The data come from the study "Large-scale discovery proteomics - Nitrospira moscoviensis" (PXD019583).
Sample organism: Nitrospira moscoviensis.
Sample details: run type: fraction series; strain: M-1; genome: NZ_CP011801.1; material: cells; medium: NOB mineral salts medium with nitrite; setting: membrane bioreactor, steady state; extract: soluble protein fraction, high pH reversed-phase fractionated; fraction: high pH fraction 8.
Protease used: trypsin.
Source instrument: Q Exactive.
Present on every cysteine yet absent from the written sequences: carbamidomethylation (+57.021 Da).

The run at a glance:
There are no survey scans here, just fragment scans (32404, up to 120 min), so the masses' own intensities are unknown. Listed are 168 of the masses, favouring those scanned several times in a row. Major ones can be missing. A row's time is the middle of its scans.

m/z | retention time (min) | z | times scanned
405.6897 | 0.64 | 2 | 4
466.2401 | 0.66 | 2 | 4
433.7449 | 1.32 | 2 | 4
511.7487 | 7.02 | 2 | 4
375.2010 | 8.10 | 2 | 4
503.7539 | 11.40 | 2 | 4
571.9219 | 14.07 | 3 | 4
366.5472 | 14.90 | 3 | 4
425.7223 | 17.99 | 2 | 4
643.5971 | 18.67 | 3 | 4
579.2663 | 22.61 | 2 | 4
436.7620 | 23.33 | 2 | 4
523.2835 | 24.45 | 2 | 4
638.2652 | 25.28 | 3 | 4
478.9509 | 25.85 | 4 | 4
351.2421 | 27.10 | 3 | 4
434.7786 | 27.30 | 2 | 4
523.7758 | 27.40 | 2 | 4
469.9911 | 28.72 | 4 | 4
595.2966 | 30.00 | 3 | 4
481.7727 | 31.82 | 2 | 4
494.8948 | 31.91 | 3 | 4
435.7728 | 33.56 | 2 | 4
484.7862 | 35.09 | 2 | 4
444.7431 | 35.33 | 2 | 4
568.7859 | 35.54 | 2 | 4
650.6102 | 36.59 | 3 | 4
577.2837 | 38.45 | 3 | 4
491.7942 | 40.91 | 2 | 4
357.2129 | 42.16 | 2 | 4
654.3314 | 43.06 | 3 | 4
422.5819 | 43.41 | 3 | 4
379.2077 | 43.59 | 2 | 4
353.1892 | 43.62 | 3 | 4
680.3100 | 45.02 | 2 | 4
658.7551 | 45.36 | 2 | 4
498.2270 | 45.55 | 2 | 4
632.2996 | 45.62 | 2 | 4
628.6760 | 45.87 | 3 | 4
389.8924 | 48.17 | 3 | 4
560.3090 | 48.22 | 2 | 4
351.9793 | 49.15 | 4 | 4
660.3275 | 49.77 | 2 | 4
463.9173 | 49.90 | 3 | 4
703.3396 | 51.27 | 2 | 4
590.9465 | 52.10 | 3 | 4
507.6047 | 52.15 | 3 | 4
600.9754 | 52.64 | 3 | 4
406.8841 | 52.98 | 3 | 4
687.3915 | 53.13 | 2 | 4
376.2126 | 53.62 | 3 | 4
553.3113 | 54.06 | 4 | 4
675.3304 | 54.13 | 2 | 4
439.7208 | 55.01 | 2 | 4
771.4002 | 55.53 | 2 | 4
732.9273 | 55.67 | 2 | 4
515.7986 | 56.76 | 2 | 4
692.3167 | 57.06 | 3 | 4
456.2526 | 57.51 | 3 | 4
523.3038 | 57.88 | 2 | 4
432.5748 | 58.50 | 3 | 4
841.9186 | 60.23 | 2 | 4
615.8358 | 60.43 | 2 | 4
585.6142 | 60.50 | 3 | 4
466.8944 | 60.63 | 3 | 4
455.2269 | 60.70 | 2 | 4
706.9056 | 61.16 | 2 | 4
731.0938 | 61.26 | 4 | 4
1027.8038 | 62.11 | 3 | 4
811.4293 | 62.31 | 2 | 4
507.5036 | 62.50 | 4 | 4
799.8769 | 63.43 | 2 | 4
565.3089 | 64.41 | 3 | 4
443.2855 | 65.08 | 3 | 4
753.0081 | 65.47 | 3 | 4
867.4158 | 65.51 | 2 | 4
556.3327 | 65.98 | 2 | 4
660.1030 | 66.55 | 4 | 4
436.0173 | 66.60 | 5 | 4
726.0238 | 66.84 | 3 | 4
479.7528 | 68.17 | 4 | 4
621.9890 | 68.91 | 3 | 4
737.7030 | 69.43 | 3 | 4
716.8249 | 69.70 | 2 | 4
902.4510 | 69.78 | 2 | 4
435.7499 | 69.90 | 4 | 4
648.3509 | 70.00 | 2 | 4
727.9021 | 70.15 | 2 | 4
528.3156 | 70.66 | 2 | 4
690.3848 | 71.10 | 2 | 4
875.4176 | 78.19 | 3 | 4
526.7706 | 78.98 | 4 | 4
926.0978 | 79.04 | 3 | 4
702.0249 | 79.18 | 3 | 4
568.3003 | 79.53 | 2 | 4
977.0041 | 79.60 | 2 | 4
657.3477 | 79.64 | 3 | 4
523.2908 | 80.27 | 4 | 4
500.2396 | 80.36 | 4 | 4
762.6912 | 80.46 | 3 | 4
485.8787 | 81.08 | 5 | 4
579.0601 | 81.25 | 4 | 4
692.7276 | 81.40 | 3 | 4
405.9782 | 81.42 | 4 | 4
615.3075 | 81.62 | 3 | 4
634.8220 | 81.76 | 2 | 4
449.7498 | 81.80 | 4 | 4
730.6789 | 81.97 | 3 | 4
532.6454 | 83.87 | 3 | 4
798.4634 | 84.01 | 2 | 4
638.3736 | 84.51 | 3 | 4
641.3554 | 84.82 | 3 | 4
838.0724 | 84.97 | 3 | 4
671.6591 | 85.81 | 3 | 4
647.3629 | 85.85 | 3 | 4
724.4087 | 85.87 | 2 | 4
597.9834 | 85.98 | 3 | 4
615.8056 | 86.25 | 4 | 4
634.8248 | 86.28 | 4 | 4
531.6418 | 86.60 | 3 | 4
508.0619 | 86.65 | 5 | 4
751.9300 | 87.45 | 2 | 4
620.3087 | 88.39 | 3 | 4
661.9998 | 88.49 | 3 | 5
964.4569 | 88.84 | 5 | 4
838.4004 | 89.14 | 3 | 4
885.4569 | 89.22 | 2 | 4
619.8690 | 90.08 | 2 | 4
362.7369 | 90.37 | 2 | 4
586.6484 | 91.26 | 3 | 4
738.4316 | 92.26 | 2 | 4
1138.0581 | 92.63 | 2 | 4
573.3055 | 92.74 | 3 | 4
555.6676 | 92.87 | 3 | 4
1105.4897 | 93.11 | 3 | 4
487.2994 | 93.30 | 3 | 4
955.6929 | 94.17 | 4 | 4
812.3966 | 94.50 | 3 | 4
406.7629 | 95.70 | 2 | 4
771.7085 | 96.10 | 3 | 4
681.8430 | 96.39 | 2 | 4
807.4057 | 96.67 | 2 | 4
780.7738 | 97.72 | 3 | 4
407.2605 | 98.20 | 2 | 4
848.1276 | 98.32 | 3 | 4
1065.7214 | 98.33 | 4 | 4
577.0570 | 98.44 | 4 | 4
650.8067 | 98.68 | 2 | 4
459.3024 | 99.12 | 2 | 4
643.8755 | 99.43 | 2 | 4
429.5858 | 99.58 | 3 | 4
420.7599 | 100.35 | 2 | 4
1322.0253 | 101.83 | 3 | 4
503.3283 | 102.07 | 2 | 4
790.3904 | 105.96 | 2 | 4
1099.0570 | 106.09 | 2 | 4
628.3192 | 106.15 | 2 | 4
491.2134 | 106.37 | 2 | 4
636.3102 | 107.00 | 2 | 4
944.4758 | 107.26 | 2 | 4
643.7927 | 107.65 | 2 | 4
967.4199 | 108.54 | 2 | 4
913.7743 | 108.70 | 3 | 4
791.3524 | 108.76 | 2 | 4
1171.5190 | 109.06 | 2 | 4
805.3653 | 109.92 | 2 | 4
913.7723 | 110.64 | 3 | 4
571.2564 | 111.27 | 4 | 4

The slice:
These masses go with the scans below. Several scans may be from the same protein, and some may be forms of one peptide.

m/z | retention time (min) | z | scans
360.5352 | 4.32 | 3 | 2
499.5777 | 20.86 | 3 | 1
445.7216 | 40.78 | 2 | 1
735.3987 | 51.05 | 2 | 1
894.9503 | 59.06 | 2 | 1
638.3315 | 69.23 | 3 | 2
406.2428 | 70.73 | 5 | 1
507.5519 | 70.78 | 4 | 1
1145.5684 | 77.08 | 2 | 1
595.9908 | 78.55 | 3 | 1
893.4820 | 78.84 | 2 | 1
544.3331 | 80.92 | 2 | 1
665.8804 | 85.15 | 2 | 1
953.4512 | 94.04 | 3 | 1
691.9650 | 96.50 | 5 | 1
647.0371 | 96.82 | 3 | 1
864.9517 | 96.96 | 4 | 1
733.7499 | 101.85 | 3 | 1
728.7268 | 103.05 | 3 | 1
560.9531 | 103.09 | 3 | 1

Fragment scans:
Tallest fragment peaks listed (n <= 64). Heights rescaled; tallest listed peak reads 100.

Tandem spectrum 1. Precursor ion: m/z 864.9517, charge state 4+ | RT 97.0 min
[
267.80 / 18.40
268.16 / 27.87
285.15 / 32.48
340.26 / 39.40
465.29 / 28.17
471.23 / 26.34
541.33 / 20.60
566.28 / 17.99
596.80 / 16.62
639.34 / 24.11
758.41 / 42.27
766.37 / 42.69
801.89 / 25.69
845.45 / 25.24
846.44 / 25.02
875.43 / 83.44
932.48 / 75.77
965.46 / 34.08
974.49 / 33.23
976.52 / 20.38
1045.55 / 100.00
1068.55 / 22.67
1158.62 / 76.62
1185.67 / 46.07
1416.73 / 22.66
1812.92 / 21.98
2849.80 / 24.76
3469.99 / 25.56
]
Interpreted peaks: nothing assigned
Hits: unidentified
Part of the spectrum fits: VGQWVLAVGNPFGLDR, charge 2, m/z 864.46; its peaks: 285.15 is b3, 471.23 is b4, 875.43 is y8, 1045.55 is y10, 1158.62 is y11

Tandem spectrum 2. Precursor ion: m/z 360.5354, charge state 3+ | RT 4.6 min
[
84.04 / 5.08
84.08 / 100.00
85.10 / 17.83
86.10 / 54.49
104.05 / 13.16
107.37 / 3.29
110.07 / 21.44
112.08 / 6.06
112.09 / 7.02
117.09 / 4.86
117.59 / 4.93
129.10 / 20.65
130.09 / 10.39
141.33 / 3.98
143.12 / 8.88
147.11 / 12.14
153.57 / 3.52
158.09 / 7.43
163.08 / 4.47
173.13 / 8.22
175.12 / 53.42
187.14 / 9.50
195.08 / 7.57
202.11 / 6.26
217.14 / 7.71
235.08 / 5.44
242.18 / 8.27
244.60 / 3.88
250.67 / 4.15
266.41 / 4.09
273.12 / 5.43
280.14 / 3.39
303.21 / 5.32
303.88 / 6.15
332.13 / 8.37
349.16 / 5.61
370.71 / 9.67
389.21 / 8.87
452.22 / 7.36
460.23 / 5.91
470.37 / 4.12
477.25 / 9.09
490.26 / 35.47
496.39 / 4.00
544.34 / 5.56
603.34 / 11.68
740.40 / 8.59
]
Interpreted peaks: 175.12 is y1, 389.21 is y3, 490.26 is y4, 603.34 is y5, 740.40 is y6, 370.71 is y6++, 477.25 is b4, 158.09 is y1-NH3, 273.12 is y2-NH3, 460.23 is b4-NH3, 349.16 is int. PNH, 84.08 is imm K-NH3, 86.10 is imm L/I, 110.07 is imm H, 112.09 is imm R-NH3
Hits:
- KPNHITVDR	99%
Protein: Antitoxin SocA-like Panacea domain-containing protein (NITMOv2_0917, A0A0K2G8Q2)

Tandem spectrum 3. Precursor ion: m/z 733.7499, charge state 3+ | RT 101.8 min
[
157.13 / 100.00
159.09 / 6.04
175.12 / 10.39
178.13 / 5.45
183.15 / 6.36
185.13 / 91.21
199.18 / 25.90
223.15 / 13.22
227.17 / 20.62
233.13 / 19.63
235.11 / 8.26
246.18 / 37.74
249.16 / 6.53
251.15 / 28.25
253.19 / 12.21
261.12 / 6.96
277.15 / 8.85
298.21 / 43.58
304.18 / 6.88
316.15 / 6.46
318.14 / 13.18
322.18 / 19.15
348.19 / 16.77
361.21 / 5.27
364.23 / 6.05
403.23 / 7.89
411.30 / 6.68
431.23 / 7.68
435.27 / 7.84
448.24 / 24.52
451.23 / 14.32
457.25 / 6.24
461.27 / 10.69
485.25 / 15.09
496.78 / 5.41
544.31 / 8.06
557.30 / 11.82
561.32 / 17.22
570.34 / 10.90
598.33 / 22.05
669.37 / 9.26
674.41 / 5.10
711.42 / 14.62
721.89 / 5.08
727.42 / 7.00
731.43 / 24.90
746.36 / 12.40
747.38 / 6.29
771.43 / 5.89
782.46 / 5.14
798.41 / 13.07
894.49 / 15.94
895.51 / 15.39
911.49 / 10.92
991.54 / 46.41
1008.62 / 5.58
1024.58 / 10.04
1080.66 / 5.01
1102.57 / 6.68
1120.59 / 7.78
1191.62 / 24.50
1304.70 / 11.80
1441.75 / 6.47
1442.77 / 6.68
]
Interpreted peaks: 246.18 is y2, 361.21 is y3, 448.24 is y4, 561.32 is y5, 674.41 is y6, 731.43 is y7, 894.49 is y8, 991.54 is y9, 1120.59 is y10, 1191.62 is y11, 1304.70 is y12, 1441.75 is y13, 185.13 is b2, 298.21 is b3, 411.30 is b4, 1008.62 is b9, 1102.57 is y10-H2O, 157.13 is a2, 199.18 is int. LL-CO, 223.15 is int. LH-CO, 227.17 is int. LL, 233.13 is int. PY-CO, 235.11 is int. YA, 249.16 is int. LY-CO, 251.15 is int. LH, 261.12 is int. PY, 277.15 is int. LY, 316.15 is int. LSD, 318.14 is int. PYG, 322.18 is int. ALH, 348.19 is int. LYA, 364.23 is int. LHL, 431.23 is int. PYGL, 435.27 is int. ALHL, 451.23 is int. HLAE, 461.27 is int. LLYA, 485.25 is int. YALH, 544.31 is int. PYGLL
Hits:
- ALLLYALHLAEPYGLLSDVK	99%
Protein: Antitoxin SocA-like Panacea domain-containing protein (NITMOv2_0917, A0A0K2G8Q2)

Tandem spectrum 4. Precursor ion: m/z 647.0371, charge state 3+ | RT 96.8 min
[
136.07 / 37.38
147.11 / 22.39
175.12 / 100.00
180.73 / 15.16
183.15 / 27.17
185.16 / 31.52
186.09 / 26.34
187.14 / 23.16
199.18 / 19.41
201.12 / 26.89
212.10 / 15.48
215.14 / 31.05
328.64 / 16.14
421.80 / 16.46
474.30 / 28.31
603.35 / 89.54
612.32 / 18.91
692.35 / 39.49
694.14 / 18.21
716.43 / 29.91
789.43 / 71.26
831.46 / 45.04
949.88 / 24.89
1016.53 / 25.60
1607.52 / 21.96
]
Interpreted peaks: 175.12 is y1, 474.30 is y4, 603.35 is y5, 716.43 is y6, 831.46 is y7, 1016.53 is y9, 185.16 is a2, 186.09 is int. GQ, 201.12 is int. LS
Hits:
- LVHFLSLLGQDIEVTVR	90%
Protein: HigA2-like helix-turn-helix domain-containing protein (NITMOv2_4364, A0A0K2GIG5)

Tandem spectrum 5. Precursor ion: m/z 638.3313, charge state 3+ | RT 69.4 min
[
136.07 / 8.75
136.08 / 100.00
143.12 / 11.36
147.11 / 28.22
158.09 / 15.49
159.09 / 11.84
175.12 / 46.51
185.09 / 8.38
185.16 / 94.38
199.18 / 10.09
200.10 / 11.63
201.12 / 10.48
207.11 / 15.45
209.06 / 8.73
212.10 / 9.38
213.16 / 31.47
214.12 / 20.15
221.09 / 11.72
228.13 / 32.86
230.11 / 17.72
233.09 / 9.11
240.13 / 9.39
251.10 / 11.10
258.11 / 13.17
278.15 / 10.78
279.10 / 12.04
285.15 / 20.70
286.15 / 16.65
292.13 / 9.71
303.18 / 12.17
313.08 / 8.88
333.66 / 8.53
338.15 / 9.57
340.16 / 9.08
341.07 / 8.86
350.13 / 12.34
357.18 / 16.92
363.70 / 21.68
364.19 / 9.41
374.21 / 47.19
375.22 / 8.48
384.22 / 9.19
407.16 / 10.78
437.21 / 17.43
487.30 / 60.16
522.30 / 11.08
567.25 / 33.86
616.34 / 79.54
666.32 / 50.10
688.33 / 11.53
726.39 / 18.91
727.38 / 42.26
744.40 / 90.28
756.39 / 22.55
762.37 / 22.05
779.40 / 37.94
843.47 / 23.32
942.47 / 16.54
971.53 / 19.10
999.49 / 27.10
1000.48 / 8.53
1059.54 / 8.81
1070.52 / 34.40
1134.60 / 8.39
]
Interpreted peaks: 175.12 is y1, 303.18 is y2, 374.21 is y3, 487.30 is y4, 616.34 is y5, 744.40 is y6, 843.47 is y7, 971.53 is y9, 1134.60 is y10, 230.11 is b2, 567.25 is b5, 666.32 is b6, 333.66 is b6++, 779.40 is b7, 942.47 is b8, 999.49 is b9, 1070.52 is b10, 158.09 is y1-NH3, 286.15 is y2-NH3, 726.39 is y6-H2O, 727.38 is y6-NH3, 363.70 is y6-H2O++, 364.19 is y6-NH3++, 212.10 is b2-H2O, 762.37 is b7-NH3, 185.16 is int. VI-CO, 200.10 is int. QA, 213.16 is int. VI, 221.09 is int. YG, 228.13 is int. VQ, 258.11 is int. QE, 292.13 is int. YGA, 338.15 is int. AEH, 357.18 is int. VQE, 437.21 is int. AEHV, 136.08 is imm Y
Hits:
- TQAEHVIYGAVQEIAQR	99%
Protein: Protease HtpX (htpX, A0A0K2G9D3)

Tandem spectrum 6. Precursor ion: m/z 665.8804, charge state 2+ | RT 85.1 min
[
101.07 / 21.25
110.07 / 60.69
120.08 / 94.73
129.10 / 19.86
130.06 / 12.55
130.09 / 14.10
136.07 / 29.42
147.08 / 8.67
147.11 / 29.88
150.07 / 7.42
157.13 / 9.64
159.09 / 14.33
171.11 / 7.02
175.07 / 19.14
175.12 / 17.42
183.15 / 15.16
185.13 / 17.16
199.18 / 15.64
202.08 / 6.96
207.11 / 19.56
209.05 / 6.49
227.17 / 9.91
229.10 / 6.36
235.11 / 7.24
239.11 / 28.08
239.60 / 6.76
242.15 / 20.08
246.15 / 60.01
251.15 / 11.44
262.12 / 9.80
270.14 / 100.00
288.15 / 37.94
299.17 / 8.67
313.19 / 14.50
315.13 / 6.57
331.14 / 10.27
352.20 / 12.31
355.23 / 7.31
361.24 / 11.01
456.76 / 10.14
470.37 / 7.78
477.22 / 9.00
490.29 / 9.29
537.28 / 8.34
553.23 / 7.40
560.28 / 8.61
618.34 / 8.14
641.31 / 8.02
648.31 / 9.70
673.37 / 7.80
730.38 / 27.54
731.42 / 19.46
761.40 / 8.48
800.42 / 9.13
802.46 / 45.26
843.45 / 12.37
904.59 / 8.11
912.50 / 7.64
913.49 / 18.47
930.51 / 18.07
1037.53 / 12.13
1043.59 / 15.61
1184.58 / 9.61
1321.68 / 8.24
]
Interpreted peaks: 147.11 is y1, 361.24 is y3, 490.29 is y4, 618.34 is y5, 731.42 is y6, 802.46 is y7, 930.51 is y8, 1043.59 is y9, 175.07 is b2, 288.15 is b3, 129.10 is y1-H2O, 130.09 is y1-NH3, 912.50 is y8-H2O, 913.49 is y8-NH3, 456.76 is y8-H2O++, 270.14 is b3-H2O, 147.08 is a2, 313.19 is int. LQA, 355.23 is int. LLQ, 101.07 is imm Q
Hits:
- SSLLQALQETIK	99%
Protein: HigA2-like helix-turn-helix domain-containing protein (NITMOv2_4364, A0A0K2GIG5)

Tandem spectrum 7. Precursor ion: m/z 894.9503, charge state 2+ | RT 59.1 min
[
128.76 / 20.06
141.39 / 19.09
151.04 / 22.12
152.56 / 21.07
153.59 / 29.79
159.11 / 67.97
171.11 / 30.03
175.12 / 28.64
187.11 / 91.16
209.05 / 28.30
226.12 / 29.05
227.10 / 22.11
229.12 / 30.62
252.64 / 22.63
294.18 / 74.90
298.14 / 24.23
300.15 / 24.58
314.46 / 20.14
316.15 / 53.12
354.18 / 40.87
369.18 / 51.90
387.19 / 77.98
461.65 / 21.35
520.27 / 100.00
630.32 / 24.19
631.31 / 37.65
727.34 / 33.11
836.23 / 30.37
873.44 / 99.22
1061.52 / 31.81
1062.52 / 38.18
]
Interpreted peaks: 294.18 is y2, 520.27 is y4, 873.44 is y7, 1061.52 is y9, 187.11 is b2, 316.15 is b3, 387.19 is b4, 630.32 is y5-H2O, 631.31 is y5-NH3, 298.14 is b3-H2O, 369.18 is b4-H2O, 159.11 is a2, 171.11 is int. AV, 226.12 is int. PQ, 227.10 is int. PE, 229.12 is int. VE, 300.15 is int. VEA, 354.18 is int. PQQ, 1062.52 is y9 iso1
Hits:
- SVEAVELSTPQQPEFK	90%
Protein: Antitoxin SocA-like Panacea domain-containing protein (NITMOv2_0917, A0A0K2G8Q2)

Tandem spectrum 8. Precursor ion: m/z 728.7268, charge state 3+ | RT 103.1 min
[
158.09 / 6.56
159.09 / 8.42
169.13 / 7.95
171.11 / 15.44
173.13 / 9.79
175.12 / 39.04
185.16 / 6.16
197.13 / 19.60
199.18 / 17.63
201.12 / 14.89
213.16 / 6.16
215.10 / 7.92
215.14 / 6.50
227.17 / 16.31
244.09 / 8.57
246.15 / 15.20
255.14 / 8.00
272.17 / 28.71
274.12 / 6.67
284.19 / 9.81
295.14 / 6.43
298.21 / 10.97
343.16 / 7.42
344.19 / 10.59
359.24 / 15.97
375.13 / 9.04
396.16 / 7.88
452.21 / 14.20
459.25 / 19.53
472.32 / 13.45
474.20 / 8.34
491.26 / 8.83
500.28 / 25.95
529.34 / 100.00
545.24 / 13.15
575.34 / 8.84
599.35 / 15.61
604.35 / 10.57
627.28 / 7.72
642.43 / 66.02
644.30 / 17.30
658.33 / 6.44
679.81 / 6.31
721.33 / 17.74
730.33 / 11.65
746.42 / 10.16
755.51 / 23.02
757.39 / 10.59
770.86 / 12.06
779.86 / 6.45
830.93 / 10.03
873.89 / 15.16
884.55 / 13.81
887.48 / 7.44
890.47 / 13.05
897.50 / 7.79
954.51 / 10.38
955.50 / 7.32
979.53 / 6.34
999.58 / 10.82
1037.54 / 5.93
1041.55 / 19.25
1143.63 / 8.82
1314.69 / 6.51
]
Interpreted peaks: 175.12 is y1, 246.15 is y2, 359.24 is y3, 472.32 is y4, 529.34 is y5, 642.43 is y6, 755.51 is y7, 884.55 is y8, 999.58 is y9, 1143.63 is y11, 1314.69 is y13, 171.11 is b2, 545.24 is b5, 644.30 is b6, 757.39 is b7, 1041.55 is b10, 158.09 is y1-NH3, 627.28 is b6-NH3, 185.16 is int. VI-CO, 199.18 is int. IL-CO, 213.16 is int. VI, 227.17 is int. IL, 244.09 is int. DQ, 284.19 is int. ILG, 298.21 is int. LLA, 343.16 is int. DQV, 375.13 is int. MDQ, 474.20 is int. MDQV
Hits:
- VAMDQVILGNGSDEILGLLAR	99%
Protein: Histidinol-phosphate aminotransferase (hisC, A0A0K2G736)

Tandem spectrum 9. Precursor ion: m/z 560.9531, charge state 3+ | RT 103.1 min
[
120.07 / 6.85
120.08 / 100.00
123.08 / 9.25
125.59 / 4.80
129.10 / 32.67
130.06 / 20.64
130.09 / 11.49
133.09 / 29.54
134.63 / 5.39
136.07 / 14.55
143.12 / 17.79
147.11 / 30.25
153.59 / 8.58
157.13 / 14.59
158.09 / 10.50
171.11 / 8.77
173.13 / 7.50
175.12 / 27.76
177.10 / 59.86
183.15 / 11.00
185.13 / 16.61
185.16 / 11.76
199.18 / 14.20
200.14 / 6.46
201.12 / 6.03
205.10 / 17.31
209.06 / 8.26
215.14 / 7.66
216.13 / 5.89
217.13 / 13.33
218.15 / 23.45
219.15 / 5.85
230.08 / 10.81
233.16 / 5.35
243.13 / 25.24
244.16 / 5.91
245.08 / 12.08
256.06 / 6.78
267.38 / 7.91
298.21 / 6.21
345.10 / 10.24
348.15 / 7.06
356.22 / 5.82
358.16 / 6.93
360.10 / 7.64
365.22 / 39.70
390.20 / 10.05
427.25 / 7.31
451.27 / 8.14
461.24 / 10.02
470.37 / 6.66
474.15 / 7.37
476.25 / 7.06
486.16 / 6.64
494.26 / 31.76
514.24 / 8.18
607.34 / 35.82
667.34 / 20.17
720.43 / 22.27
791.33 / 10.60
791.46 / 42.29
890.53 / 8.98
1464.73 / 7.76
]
Interpreted peaks: 147.11 is y1, 218.15 is y2, 365.22 is y3, 494.26 is y4, 607.34 is y5, 720.43 is y6, 791.46 is y7, 890.53 is y8, 205.10 is b2, 129.10 is y1-H2O, 130.09 is y1-NH3, 200.14 is y2-H2O, 201.12 is y2-NH3, 476.25 is y4-H2O, 177.10 is a2, 143.12 is int. VA-CO, 157.13 is int. AL-CO, 171.11 is int. VA, 185.13 is int. AL, 230.08 is int. ND, 243.13 is int. EL, 245.08 is int. DE, 298.21 is int. ALI, 345.10 is int. NDD, 348.15 is int. EFA, 358.16 is int. DEL, 390.20 is int. IEF, 427.25 is int. ALIE, 120.08 is imm F, 219.15 is y2 iso1
Hits:
- GFNDDELVALIEFAK	99%
Protein: GTP 3',8-cyclase (moaA, A0A0K2GA69)

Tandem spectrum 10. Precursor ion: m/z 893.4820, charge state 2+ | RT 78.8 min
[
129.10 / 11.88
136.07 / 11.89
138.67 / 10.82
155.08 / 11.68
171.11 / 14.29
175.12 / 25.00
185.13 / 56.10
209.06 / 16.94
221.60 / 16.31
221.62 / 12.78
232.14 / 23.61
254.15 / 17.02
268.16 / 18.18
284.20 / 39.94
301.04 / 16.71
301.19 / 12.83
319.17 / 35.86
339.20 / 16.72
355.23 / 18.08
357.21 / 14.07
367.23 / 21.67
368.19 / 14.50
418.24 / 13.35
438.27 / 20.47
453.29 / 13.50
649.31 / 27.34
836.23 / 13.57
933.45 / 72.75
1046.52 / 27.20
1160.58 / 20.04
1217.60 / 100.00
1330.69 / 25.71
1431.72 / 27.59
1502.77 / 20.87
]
Interpreted peaks: 175.12 is y1, 232.14 is y2, 319.17 is y3, 418.24 is y4, 649.31 is y6, 933.45 is y9, 1046.52 is y10, 1160.58 is y11, 1217.60 is y12, 1330.69 is y13, 1431.72 is y14, 1502.77 is y15, 185.13 is b2, 284.20 is b3, 355.23 is b4, 438.27 is b5-H2O, 171.11 is int. VA
Hits:
- ALVATLGNLGNICAVSGR	99%
Protein: Uncharacterized protein (NITMOv2_1320, A0A0K2G9X2)

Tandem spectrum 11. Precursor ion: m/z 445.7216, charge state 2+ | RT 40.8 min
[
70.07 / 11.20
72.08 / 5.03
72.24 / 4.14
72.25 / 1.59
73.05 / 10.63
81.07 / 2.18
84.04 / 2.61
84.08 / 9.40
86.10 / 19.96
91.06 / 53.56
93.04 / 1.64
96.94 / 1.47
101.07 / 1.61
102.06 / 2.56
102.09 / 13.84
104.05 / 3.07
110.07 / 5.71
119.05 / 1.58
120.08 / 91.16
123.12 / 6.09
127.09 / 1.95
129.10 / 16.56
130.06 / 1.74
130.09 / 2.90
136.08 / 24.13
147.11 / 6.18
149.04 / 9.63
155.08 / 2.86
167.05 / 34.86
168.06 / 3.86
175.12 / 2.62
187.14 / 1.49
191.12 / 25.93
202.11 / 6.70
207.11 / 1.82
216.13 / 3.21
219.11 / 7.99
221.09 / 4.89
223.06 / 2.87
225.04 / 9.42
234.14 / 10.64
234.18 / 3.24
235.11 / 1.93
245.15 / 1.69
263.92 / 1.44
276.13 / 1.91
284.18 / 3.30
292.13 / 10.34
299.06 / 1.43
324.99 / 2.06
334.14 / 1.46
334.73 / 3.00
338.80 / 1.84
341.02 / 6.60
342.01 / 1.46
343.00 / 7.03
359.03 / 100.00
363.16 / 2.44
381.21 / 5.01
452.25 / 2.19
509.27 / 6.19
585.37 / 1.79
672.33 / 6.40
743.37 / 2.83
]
Interpreted peaks: 147.11 is y1, 234.14 is y2, 381.21 is y3, 452.25 is y4, 509.27 is y5, 672.33 is y6, 743.37 is y7, 219.11 is b2, 129.10 is y1-H2O, 130.09 is y1-NH3, 216.13 is y2-H2O, 191.12 is a2, 276.13 is int. GAF, 292.13 is int. AYG, 363.16 is int. AYGA, 84.08 is imm K-NH3, 120.08 is imm F, 136.08 is imm Y
Hits:
- FAYGAFSK	99%
Protein: Antitoxin SocA-like Panacea domain-containing protein (NITMOv2_0917, A0A0K2G8Q2)

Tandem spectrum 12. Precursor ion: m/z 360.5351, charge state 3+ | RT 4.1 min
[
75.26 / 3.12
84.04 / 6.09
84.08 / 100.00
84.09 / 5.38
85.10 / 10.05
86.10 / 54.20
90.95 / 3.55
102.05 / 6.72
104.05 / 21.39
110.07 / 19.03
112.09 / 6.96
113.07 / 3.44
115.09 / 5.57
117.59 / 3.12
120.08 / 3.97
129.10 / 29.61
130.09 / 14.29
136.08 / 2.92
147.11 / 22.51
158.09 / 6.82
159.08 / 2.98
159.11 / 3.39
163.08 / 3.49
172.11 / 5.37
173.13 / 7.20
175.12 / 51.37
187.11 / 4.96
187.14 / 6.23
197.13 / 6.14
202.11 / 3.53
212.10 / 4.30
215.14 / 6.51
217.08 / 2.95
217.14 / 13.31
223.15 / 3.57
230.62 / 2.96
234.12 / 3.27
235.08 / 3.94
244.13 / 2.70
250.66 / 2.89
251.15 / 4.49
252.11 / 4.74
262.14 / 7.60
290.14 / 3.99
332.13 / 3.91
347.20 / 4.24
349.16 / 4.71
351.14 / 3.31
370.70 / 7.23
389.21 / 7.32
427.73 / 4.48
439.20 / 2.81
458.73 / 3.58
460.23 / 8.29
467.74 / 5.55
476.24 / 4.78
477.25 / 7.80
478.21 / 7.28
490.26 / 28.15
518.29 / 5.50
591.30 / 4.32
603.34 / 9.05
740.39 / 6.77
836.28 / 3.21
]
The same precursor as scan 2. Recurring here: scan 2's b4, y1, y3, y4, y5, y6 and y6++.
Interpreted peaks: 175.12 is y1, 290.14 is y2, 389.21 is y3, 490.26 is y4, 603.34 is y5, 740.39 is y6, 370.70 is y6++, 427.73 is y7++, 476.24 is y8++, 477.25 is b4, 158.09 is y1-NH3, 467.74 is y8-NH3++, 460.23 is b4-NH3, 230.62 is b4-NH3++, 349.16 is int. PNH, 84.08 is imm K-NH3, 86.10 is imm L/I, 110.07 is imm H, 112.09 is imm R-NH3
Hits:
- KPNHITVDR	99%
Protein: Antitoxin SocA-like Panacea domain-containing protein (NITMOv2_0917, A0A0K2G8Q2)

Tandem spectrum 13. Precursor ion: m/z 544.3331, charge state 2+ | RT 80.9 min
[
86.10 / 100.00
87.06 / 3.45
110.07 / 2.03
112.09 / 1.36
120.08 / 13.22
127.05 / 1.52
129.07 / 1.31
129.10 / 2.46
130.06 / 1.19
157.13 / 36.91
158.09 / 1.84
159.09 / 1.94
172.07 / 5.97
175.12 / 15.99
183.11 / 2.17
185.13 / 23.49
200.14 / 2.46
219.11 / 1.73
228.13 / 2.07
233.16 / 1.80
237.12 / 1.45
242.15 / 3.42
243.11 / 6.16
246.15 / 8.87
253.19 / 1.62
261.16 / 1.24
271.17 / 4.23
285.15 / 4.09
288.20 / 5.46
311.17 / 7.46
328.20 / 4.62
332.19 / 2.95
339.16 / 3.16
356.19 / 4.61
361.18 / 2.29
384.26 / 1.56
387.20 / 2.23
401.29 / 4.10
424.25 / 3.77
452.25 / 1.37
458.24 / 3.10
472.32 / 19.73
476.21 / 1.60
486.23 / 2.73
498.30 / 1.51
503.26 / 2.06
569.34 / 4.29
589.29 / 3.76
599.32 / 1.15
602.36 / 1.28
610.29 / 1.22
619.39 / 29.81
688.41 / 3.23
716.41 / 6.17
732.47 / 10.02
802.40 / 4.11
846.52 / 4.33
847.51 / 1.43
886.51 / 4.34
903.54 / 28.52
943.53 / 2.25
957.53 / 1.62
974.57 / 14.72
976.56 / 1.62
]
Interpreted peaks: 175.12 is y1, 288.20 is y2, 401.29 is y3, 472.32 is y4, 619.39 is y5, 732.47 is y6, 846.52 is y7, 903.54 is y8, 974.57 is y9, 185.13 is b2, 242.15 is b3, 356.19 is b4, 158.09 is y1-NH3, 271.17 is y2-NH3, 384.26 is y3-NH3, 602.36 is y5-NH3, 886.51 is y8-NH3, 339.16 is b4-NH3, 452.25 is b5-NH3, 599.32 is b6-NH3, 157.13 is a2, 328.20 is a4, 129.07 is int. AG, 172.07 is int. GN, 200.14 is int. NL-CO, 219.11 is int. FA, 228.13 is int. NL, 233.16 is int. LF-CO, 243.11 is int. AGN, 261.16 is int. LF, 285.15 is int. GNL, 332.19 is int. LFA, 86.10 is imm L/I, 87.06 is imm N, 112.09 is imm R-NH3, 120.08 is imm F
Hits:
- LAGNLFAILR	99%
Protein: Putative restriction endonuclease domain-containing protein (NITMOv2_3523, A0A0K2GG39)

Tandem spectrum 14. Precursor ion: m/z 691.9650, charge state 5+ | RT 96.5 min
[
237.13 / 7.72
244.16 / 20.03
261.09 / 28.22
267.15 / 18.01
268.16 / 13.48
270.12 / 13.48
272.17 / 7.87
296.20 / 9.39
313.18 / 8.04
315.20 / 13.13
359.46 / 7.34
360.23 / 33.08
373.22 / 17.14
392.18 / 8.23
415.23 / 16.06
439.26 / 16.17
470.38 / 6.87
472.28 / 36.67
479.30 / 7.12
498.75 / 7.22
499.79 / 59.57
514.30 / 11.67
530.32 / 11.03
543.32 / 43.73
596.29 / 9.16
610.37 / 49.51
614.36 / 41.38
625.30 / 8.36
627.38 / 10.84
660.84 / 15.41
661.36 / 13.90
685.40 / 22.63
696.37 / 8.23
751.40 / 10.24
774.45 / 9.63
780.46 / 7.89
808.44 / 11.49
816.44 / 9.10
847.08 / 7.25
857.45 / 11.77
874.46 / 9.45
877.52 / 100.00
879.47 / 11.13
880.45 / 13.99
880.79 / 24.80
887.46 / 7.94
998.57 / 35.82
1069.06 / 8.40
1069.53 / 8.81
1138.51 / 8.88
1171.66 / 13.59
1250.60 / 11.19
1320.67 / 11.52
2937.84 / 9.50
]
Interpreted peaks: 272.17 is y2, 373.22 is y3, 472.28 is y4, 543.32 is y5, 614.36 is y6, 685.40 is y7, 816.44 is y8, 887.46 is y9, 261.09 is b2, 880.45 is b24+++, 296.20 is int. PVV, 313.18 is int. AAAV, 880.79 is b24+++ iso1
Hits:
- MEVTAAHGKPVVVPLKEWTHDLEAMAAAVTPR isolated at M+1	90%
Protein: Histidinol-phosphate aminotransferase (hisC, A0A0K2G736)

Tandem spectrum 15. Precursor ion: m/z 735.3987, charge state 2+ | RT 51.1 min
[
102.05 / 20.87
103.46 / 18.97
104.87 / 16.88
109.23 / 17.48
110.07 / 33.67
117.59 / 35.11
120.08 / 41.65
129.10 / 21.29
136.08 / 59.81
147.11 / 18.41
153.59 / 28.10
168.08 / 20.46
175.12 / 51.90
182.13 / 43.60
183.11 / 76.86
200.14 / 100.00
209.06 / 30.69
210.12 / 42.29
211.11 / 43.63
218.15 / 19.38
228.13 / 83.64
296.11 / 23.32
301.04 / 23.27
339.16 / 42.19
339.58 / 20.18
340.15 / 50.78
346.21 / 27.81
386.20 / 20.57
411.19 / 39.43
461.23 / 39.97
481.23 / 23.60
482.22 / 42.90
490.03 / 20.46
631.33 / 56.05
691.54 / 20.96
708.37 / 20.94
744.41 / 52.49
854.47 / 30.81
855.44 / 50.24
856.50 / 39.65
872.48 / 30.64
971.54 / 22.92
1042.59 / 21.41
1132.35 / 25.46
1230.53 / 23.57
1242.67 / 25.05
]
Interpreted peaks: 147.11 is y1, 218.15 is y2, 346.21 is y3, 461.23 is y4, 631.33 is y6, 744.41 is y7, 872.48 is y8, 971.54 is y9, 1042.59 is y10, 1242.67 is y12, 228.13 is b2, 129.10 is y1-H2O, 854.47 is y8-H2O, 210.12 is b2-H2O, 211.11 is b2-NH3, 339.16 is b3-H2O, 340.15 is b3-NH3, 411.19 is b4-NH3, 481.23 is b5-H2O, 482.22 is b5-NH3, 708.37 is b7-H2O, 200.14 is a2, 102.05 is imm E
Hits:
- QVEAAVQLGIDQAK	99%
Protein: HigA2-like helix-turn-helix domain-containing protein (NITMOv2_4364, A0A0K2GIG5)

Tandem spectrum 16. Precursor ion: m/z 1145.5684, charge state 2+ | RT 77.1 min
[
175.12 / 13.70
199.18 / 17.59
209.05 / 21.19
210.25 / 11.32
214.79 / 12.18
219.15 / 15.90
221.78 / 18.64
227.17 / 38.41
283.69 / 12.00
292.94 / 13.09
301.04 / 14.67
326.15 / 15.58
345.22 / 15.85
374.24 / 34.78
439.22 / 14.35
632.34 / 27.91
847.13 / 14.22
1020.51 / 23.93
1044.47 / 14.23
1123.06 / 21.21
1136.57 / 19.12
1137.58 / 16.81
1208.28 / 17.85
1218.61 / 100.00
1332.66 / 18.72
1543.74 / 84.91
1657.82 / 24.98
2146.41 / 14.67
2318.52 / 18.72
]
Interpreted peaks: 175.12 is y1, 345.22 is y3, 632.34 is y6, 1020.51 is y10, 1218.61 is y12, 1332.66 is y13, 1543.74 is y15, 1657.82 is y16, 227.17 is b2, 374.24 is b3, 199.18 is a2, 1136.57 is precursor-H2O++, 326.15 is int. NPN
Hits:
- LLFVCNPNNPTGTMVSAEAVR	99%
Protein: Histidinol-phosphate aminotransferase (hisC, A0A0K2G736)

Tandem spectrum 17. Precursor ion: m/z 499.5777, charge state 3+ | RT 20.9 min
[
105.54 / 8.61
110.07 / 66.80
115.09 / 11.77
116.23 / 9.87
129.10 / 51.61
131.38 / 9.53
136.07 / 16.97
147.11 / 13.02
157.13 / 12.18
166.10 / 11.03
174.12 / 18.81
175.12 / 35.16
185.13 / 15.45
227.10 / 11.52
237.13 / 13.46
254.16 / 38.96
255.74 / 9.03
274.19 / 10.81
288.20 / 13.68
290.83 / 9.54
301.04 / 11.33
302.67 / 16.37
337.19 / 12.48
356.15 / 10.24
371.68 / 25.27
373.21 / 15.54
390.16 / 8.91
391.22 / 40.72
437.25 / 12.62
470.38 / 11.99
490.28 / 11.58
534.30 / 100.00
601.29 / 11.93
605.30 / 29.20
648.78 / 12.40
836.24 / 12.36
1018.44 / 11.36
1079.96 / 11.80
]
Interpreted peaks: 175.12 is y1, 274.19 is y2, 437.25 is y3, 534.30 is y4, 254.16 is b2, 391.22 is b3, 490.28 is b4, 302.67 is b5++, 237.13 is b2-NH3, 373.21 is b3-H2O, 110.07 is imm H, 136.07 is imm Y
Hits:
- RPHVNEDDPYVR	99%
Protein: Ribonuclease VapC (vapC, A0A0K2GIF1)

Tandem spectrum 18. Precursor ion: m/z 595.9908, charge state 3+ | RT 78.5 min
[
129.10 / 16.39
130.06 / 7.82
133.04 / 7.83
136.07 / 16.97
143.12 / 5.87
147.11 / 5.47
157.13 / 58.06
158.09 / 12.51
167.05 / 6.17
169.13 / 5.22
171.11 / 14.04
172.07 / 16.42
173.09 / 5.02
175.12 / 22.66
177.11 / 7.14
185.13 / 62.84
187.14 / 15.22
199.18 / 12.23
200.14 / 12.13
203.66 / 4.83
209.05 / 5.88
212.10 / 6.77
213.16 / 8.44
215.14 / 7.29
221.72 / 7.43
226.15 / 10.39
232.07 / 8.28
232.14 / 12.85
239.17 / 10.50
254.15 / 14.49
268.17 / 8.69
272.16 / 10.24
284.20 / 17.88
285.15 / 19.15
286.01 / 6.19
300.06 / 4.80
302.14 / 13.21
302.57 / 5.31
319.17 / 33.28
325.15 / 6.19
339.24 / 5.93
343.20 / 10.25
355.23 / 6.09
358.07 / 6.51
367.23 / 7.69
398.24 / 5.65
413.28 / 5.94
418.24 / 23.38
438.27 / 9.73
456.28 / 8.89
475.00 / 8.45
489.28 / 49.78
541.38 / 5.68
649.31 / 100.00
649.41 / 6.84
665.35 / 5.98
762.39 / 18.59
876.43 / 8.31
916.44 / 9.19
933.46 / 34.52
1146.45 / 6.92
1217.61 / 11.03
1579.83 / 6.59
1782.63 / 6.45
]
Same neutral mass as scan 10, at another charge and at about the same time. Recurring here: that scan's b4, y1, y2, y3, y4, y6, y9 and y12.
Interpreted peaks: 175.12 is y1, 232.14 is y2, 319.17 is y3, 418.24 is y4, 489.28 is y5, 649.31 is y6, 325.15 is y6++, 762.39 is y7, 876.43 is y8, 933.46 is y9, 1217.61 is y12, 185.13 is b2, 284.20 is b3, 355.23 is b4, 456.28 is b5, 158.09 is y1-NH3, 302.14 is y3-NH3, 916.44 is y9-NH3, 438.27 is b5-H2O, 157.13 is a2, 143.12 is int. VA-CO, 171.11 is int. VA, 172.07 is int. GN, 173.09 is int. AT, 187.14 is int. TL-CO, 213.16 is int. LV, 215.14 is int. TL, 232.07 is int. CA, 254.15 is int. VAT-H2O, 272.16 is int. VAT, 285.15 is int. LGN, 343.20 is int. ATLG, 398.24 is int. LGNL, 133.04 is imm C(cam)
Hits:
- ALVATLGNLGNICAVSGR	99%
Protein: Uncharacterized protein (NITMOv2_1320, A0A0K2G9X2)

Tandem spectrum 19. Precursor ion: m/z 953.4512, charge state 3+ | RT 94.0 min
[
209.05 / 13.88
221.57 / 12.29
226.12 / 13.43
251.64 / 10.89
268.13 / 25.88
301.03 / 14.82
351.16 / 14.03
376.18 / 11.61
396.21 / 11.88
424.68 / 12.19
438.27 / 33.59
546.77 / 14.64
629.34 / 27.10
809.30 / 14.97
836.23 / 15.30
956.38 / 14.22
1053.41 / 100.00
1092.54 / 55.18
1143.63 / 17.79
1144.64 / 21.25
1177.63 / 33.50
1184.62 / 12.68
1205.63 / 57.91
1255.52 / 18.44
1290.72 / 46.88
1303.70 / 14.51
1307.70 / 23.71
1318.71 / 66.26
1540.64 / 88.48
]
Interpreted peaks: 809.30 is y6, 956.38 is y7, 1053.41 is y8, 1255.52 is y10, 1540.64 is y13, 629.34 is b5, 1092.54 is b10, 546.77 is b10++, 1205.63 is b11, 1318.71 is b12, 1177.63 is a11, 1290.72 is a12
Hits:
- FRLPDGTTFGIIPSTTTPFCAQCDR	90%
Protein: GTP 3',8-cyclase (moaA, A0A0K2GA69)

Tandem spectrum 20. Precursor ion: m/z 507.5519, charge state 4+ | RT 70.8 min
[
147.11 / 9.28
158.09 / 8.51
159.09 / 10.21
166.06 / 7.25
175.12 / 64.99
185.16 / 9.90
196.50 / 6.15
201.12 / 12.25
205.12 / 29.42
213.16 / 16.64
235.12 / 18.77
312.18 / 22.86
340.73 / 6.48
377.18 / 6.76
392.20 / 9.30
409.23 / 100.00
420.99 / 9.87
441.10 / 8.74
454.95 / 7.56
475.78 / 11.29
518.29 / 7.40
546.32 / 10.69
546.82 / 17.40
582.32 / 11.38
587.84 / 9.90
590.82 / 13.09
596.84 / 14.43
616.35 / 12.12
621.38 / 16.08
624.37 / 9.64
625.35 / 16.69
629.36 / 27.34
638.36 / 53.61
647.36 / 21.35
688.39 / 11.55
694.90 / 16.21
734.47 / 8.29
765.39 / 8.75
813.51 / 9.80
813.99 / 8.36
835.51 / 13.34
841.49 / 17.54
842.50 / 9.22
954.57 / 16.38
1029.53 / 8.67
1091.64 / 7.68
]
Interpreted peaks: 175.12 is y1, 312.18 is y2, 409.23 is y3, 205.12 is y3++, 621.38 is y5, 734.47 is y6, 835.51 is y7, 954.57 is b8, 1091.64 is b9, 546.32 is b9++, 596.84 is b10++, 647.36 is b11++, 158.09 is y1-NH3, 392.20 is y3-NH3, 587.84 is b10-H2O++, 638.36 is b11-H2O++, 694.90 is b12-H2O++, 185.16 is int. IV-CO, 213.16 is int. IV, 235.12 is int. PH
Hits:
- IPIRDIVFHTTLLVPHR	99%
Protein: Antitoxin SocA-like Panacea domain-containing protein (NITMOv2_0917, A0A0K2G8Q2)

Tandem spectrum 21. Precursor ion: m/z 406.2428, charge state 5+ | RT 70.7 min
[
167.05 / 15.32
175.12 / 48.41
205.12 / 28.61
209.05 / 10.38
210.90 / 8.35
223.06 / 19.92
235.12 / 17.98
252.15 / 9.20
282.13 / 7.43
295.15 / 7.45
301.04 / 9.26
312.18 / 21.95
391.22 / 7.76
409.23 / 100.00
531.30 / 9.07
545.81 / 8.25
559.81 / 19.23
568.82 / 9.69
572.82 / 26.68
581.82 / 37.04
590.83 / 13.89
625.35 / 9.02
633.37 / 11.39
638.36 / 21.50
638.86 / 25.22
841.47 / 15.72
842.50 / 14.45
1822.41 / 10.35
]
Same neutral mass as scan 20, in a different charge state and at about the same time. Shared peaks include scan 20's y1, y2, y3 and y3++.
Interpreted peaks: 175.12 is y1, 312.18 is y2, 409.23 is y3, 205.12 is y3++, 295.15 is y2-NH3, 391.22 is y3-H2O, 638.36 is b11-H2O++, 638.86 is b11-NH3++, 235.12 is int. PH
Hits:
- IPIRDIVFHTTLLVPHR	60%
- none of these	40%
Protein: Antitoxin SocA-like Panacea domain-containing protein (NITMOv2_0917, A0A0K2G8Q2), if the peptide is right

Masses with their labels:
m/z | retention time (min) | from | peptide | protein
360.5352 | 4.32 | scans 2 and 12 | KPNHITVDR | Antitoxin SocA-like Panacea domain-containing protein (A0A0K2G8Q2)
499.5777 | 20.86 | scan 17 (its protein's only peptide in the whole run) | RPHVNEDDPYVR | vapC (rests on one peptide)
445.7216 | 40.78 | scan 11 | FAYGAFSK | Antitoxin SocA-like Panacea domain-containing protein (A0A0K2G8Q2)
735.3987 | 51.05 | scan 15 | QVEAAVQLGIDQAK | HigA2-like helix-turn-helix domain-containing protein (A0A0K2GIG5)
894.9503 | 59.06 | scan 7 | SVEAVELSTPQQPEFK | Antitoxin SocA-like Panacea domain-containing protein (A0A0K2G8Q2)
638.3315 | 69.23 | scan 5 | TQAEHVIYGAVQEIAQR | htpX
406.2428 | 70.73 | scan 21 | IPIRDIVFHTTLLVPHR (uncertain) | Antitoxin SocA-like Panacea domain-containing protein (A0A0K2G8Q2), if the peptide is right
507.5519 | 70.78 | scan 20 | IPIRDIVFHTTLLVPHR | Antitoxin SocA-like Panacea domain-containing protein (A0A0K2G8Q2)
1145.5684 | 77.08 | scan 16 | LLFVCNPNNPTGTMVSAEAVR | hisC
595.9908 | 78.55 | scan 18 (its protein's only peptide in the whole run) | ALVATLGNLGNICAVSGR | Uncharacterized protein (A0A0K2G9X2) (rests on one peptide)
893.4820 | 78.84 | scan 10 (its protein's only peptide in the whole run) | ALVATLGNLGNICAVSGR | Uncharacterized protein (A0A0K2G9X2) (rests on one peptide)
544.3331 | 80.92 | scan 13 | LAGNLFAILR | Putative restriction endonuclease domain-containing protein (A0A0K2GG39)
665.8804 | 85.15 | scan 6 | SSLLQALQETIK | HigA2-like helix-turn-helix domain-containing protein (A0A0K2GIG5)
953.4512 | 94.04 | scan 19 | FRLPDGTTFGIIPSTTTPFCAQCDR | moaA
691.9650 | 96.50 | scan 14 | MEVTAAHGKPVVVPLKEWTHDLEAMAAAVTPR isolated at M+1 | hisC
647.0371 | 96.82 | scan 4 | LVHFLSLLGQDIEVTVR | HigA2-like helix-turn-helix domain-containing protein (A0A0K2GIG5)
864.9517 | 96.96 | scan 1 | no label | -
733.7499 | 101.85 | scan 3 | ALLLYALHLAEPYGLLSDVK | Antitoxin SocA-like Panacea domain-containing protein (A0A0K2G8Q2)
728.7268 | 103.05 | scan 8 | VAMDQVILGNGSDEILGLLAR | hisC
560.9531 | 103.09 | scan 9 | GFNDDELVALIEFAK | moaA

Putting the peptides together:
- Scans 2, 3, 7, 11, 12 and 20: 5 peptides of Antitoxin SocA-like Panacea domain-containing protein (NITMOv2_0917, A0A0K2G8Q2). These scans cover residues 3-31, 58-65 and 132-164 of its 198 residues. Scan 21 may belong here too.
- Scans 4, 6 and 15: 3 peptides of HigA2-like helix-turn-helix domain-containing protein (NITMOv2_4364, A0A0K2GIG5). These scans cover residues 31-42, 48-61 and 78-94 of its 117 residues.
- Scans 8, 14 and 16: 3 peptides of Histidinol-phosphate aminotransferase (hisC, A0A0K2G736). These scans cover residues 81-101, 122-153 and 156-176 of its 358 residues.
- Scans 9 and 19: 2 peptides of GTP 3',8-cyclase (moaA, A0A0K2GA69). These scans cover residues 175-189 and 245-269 of its 354 residues.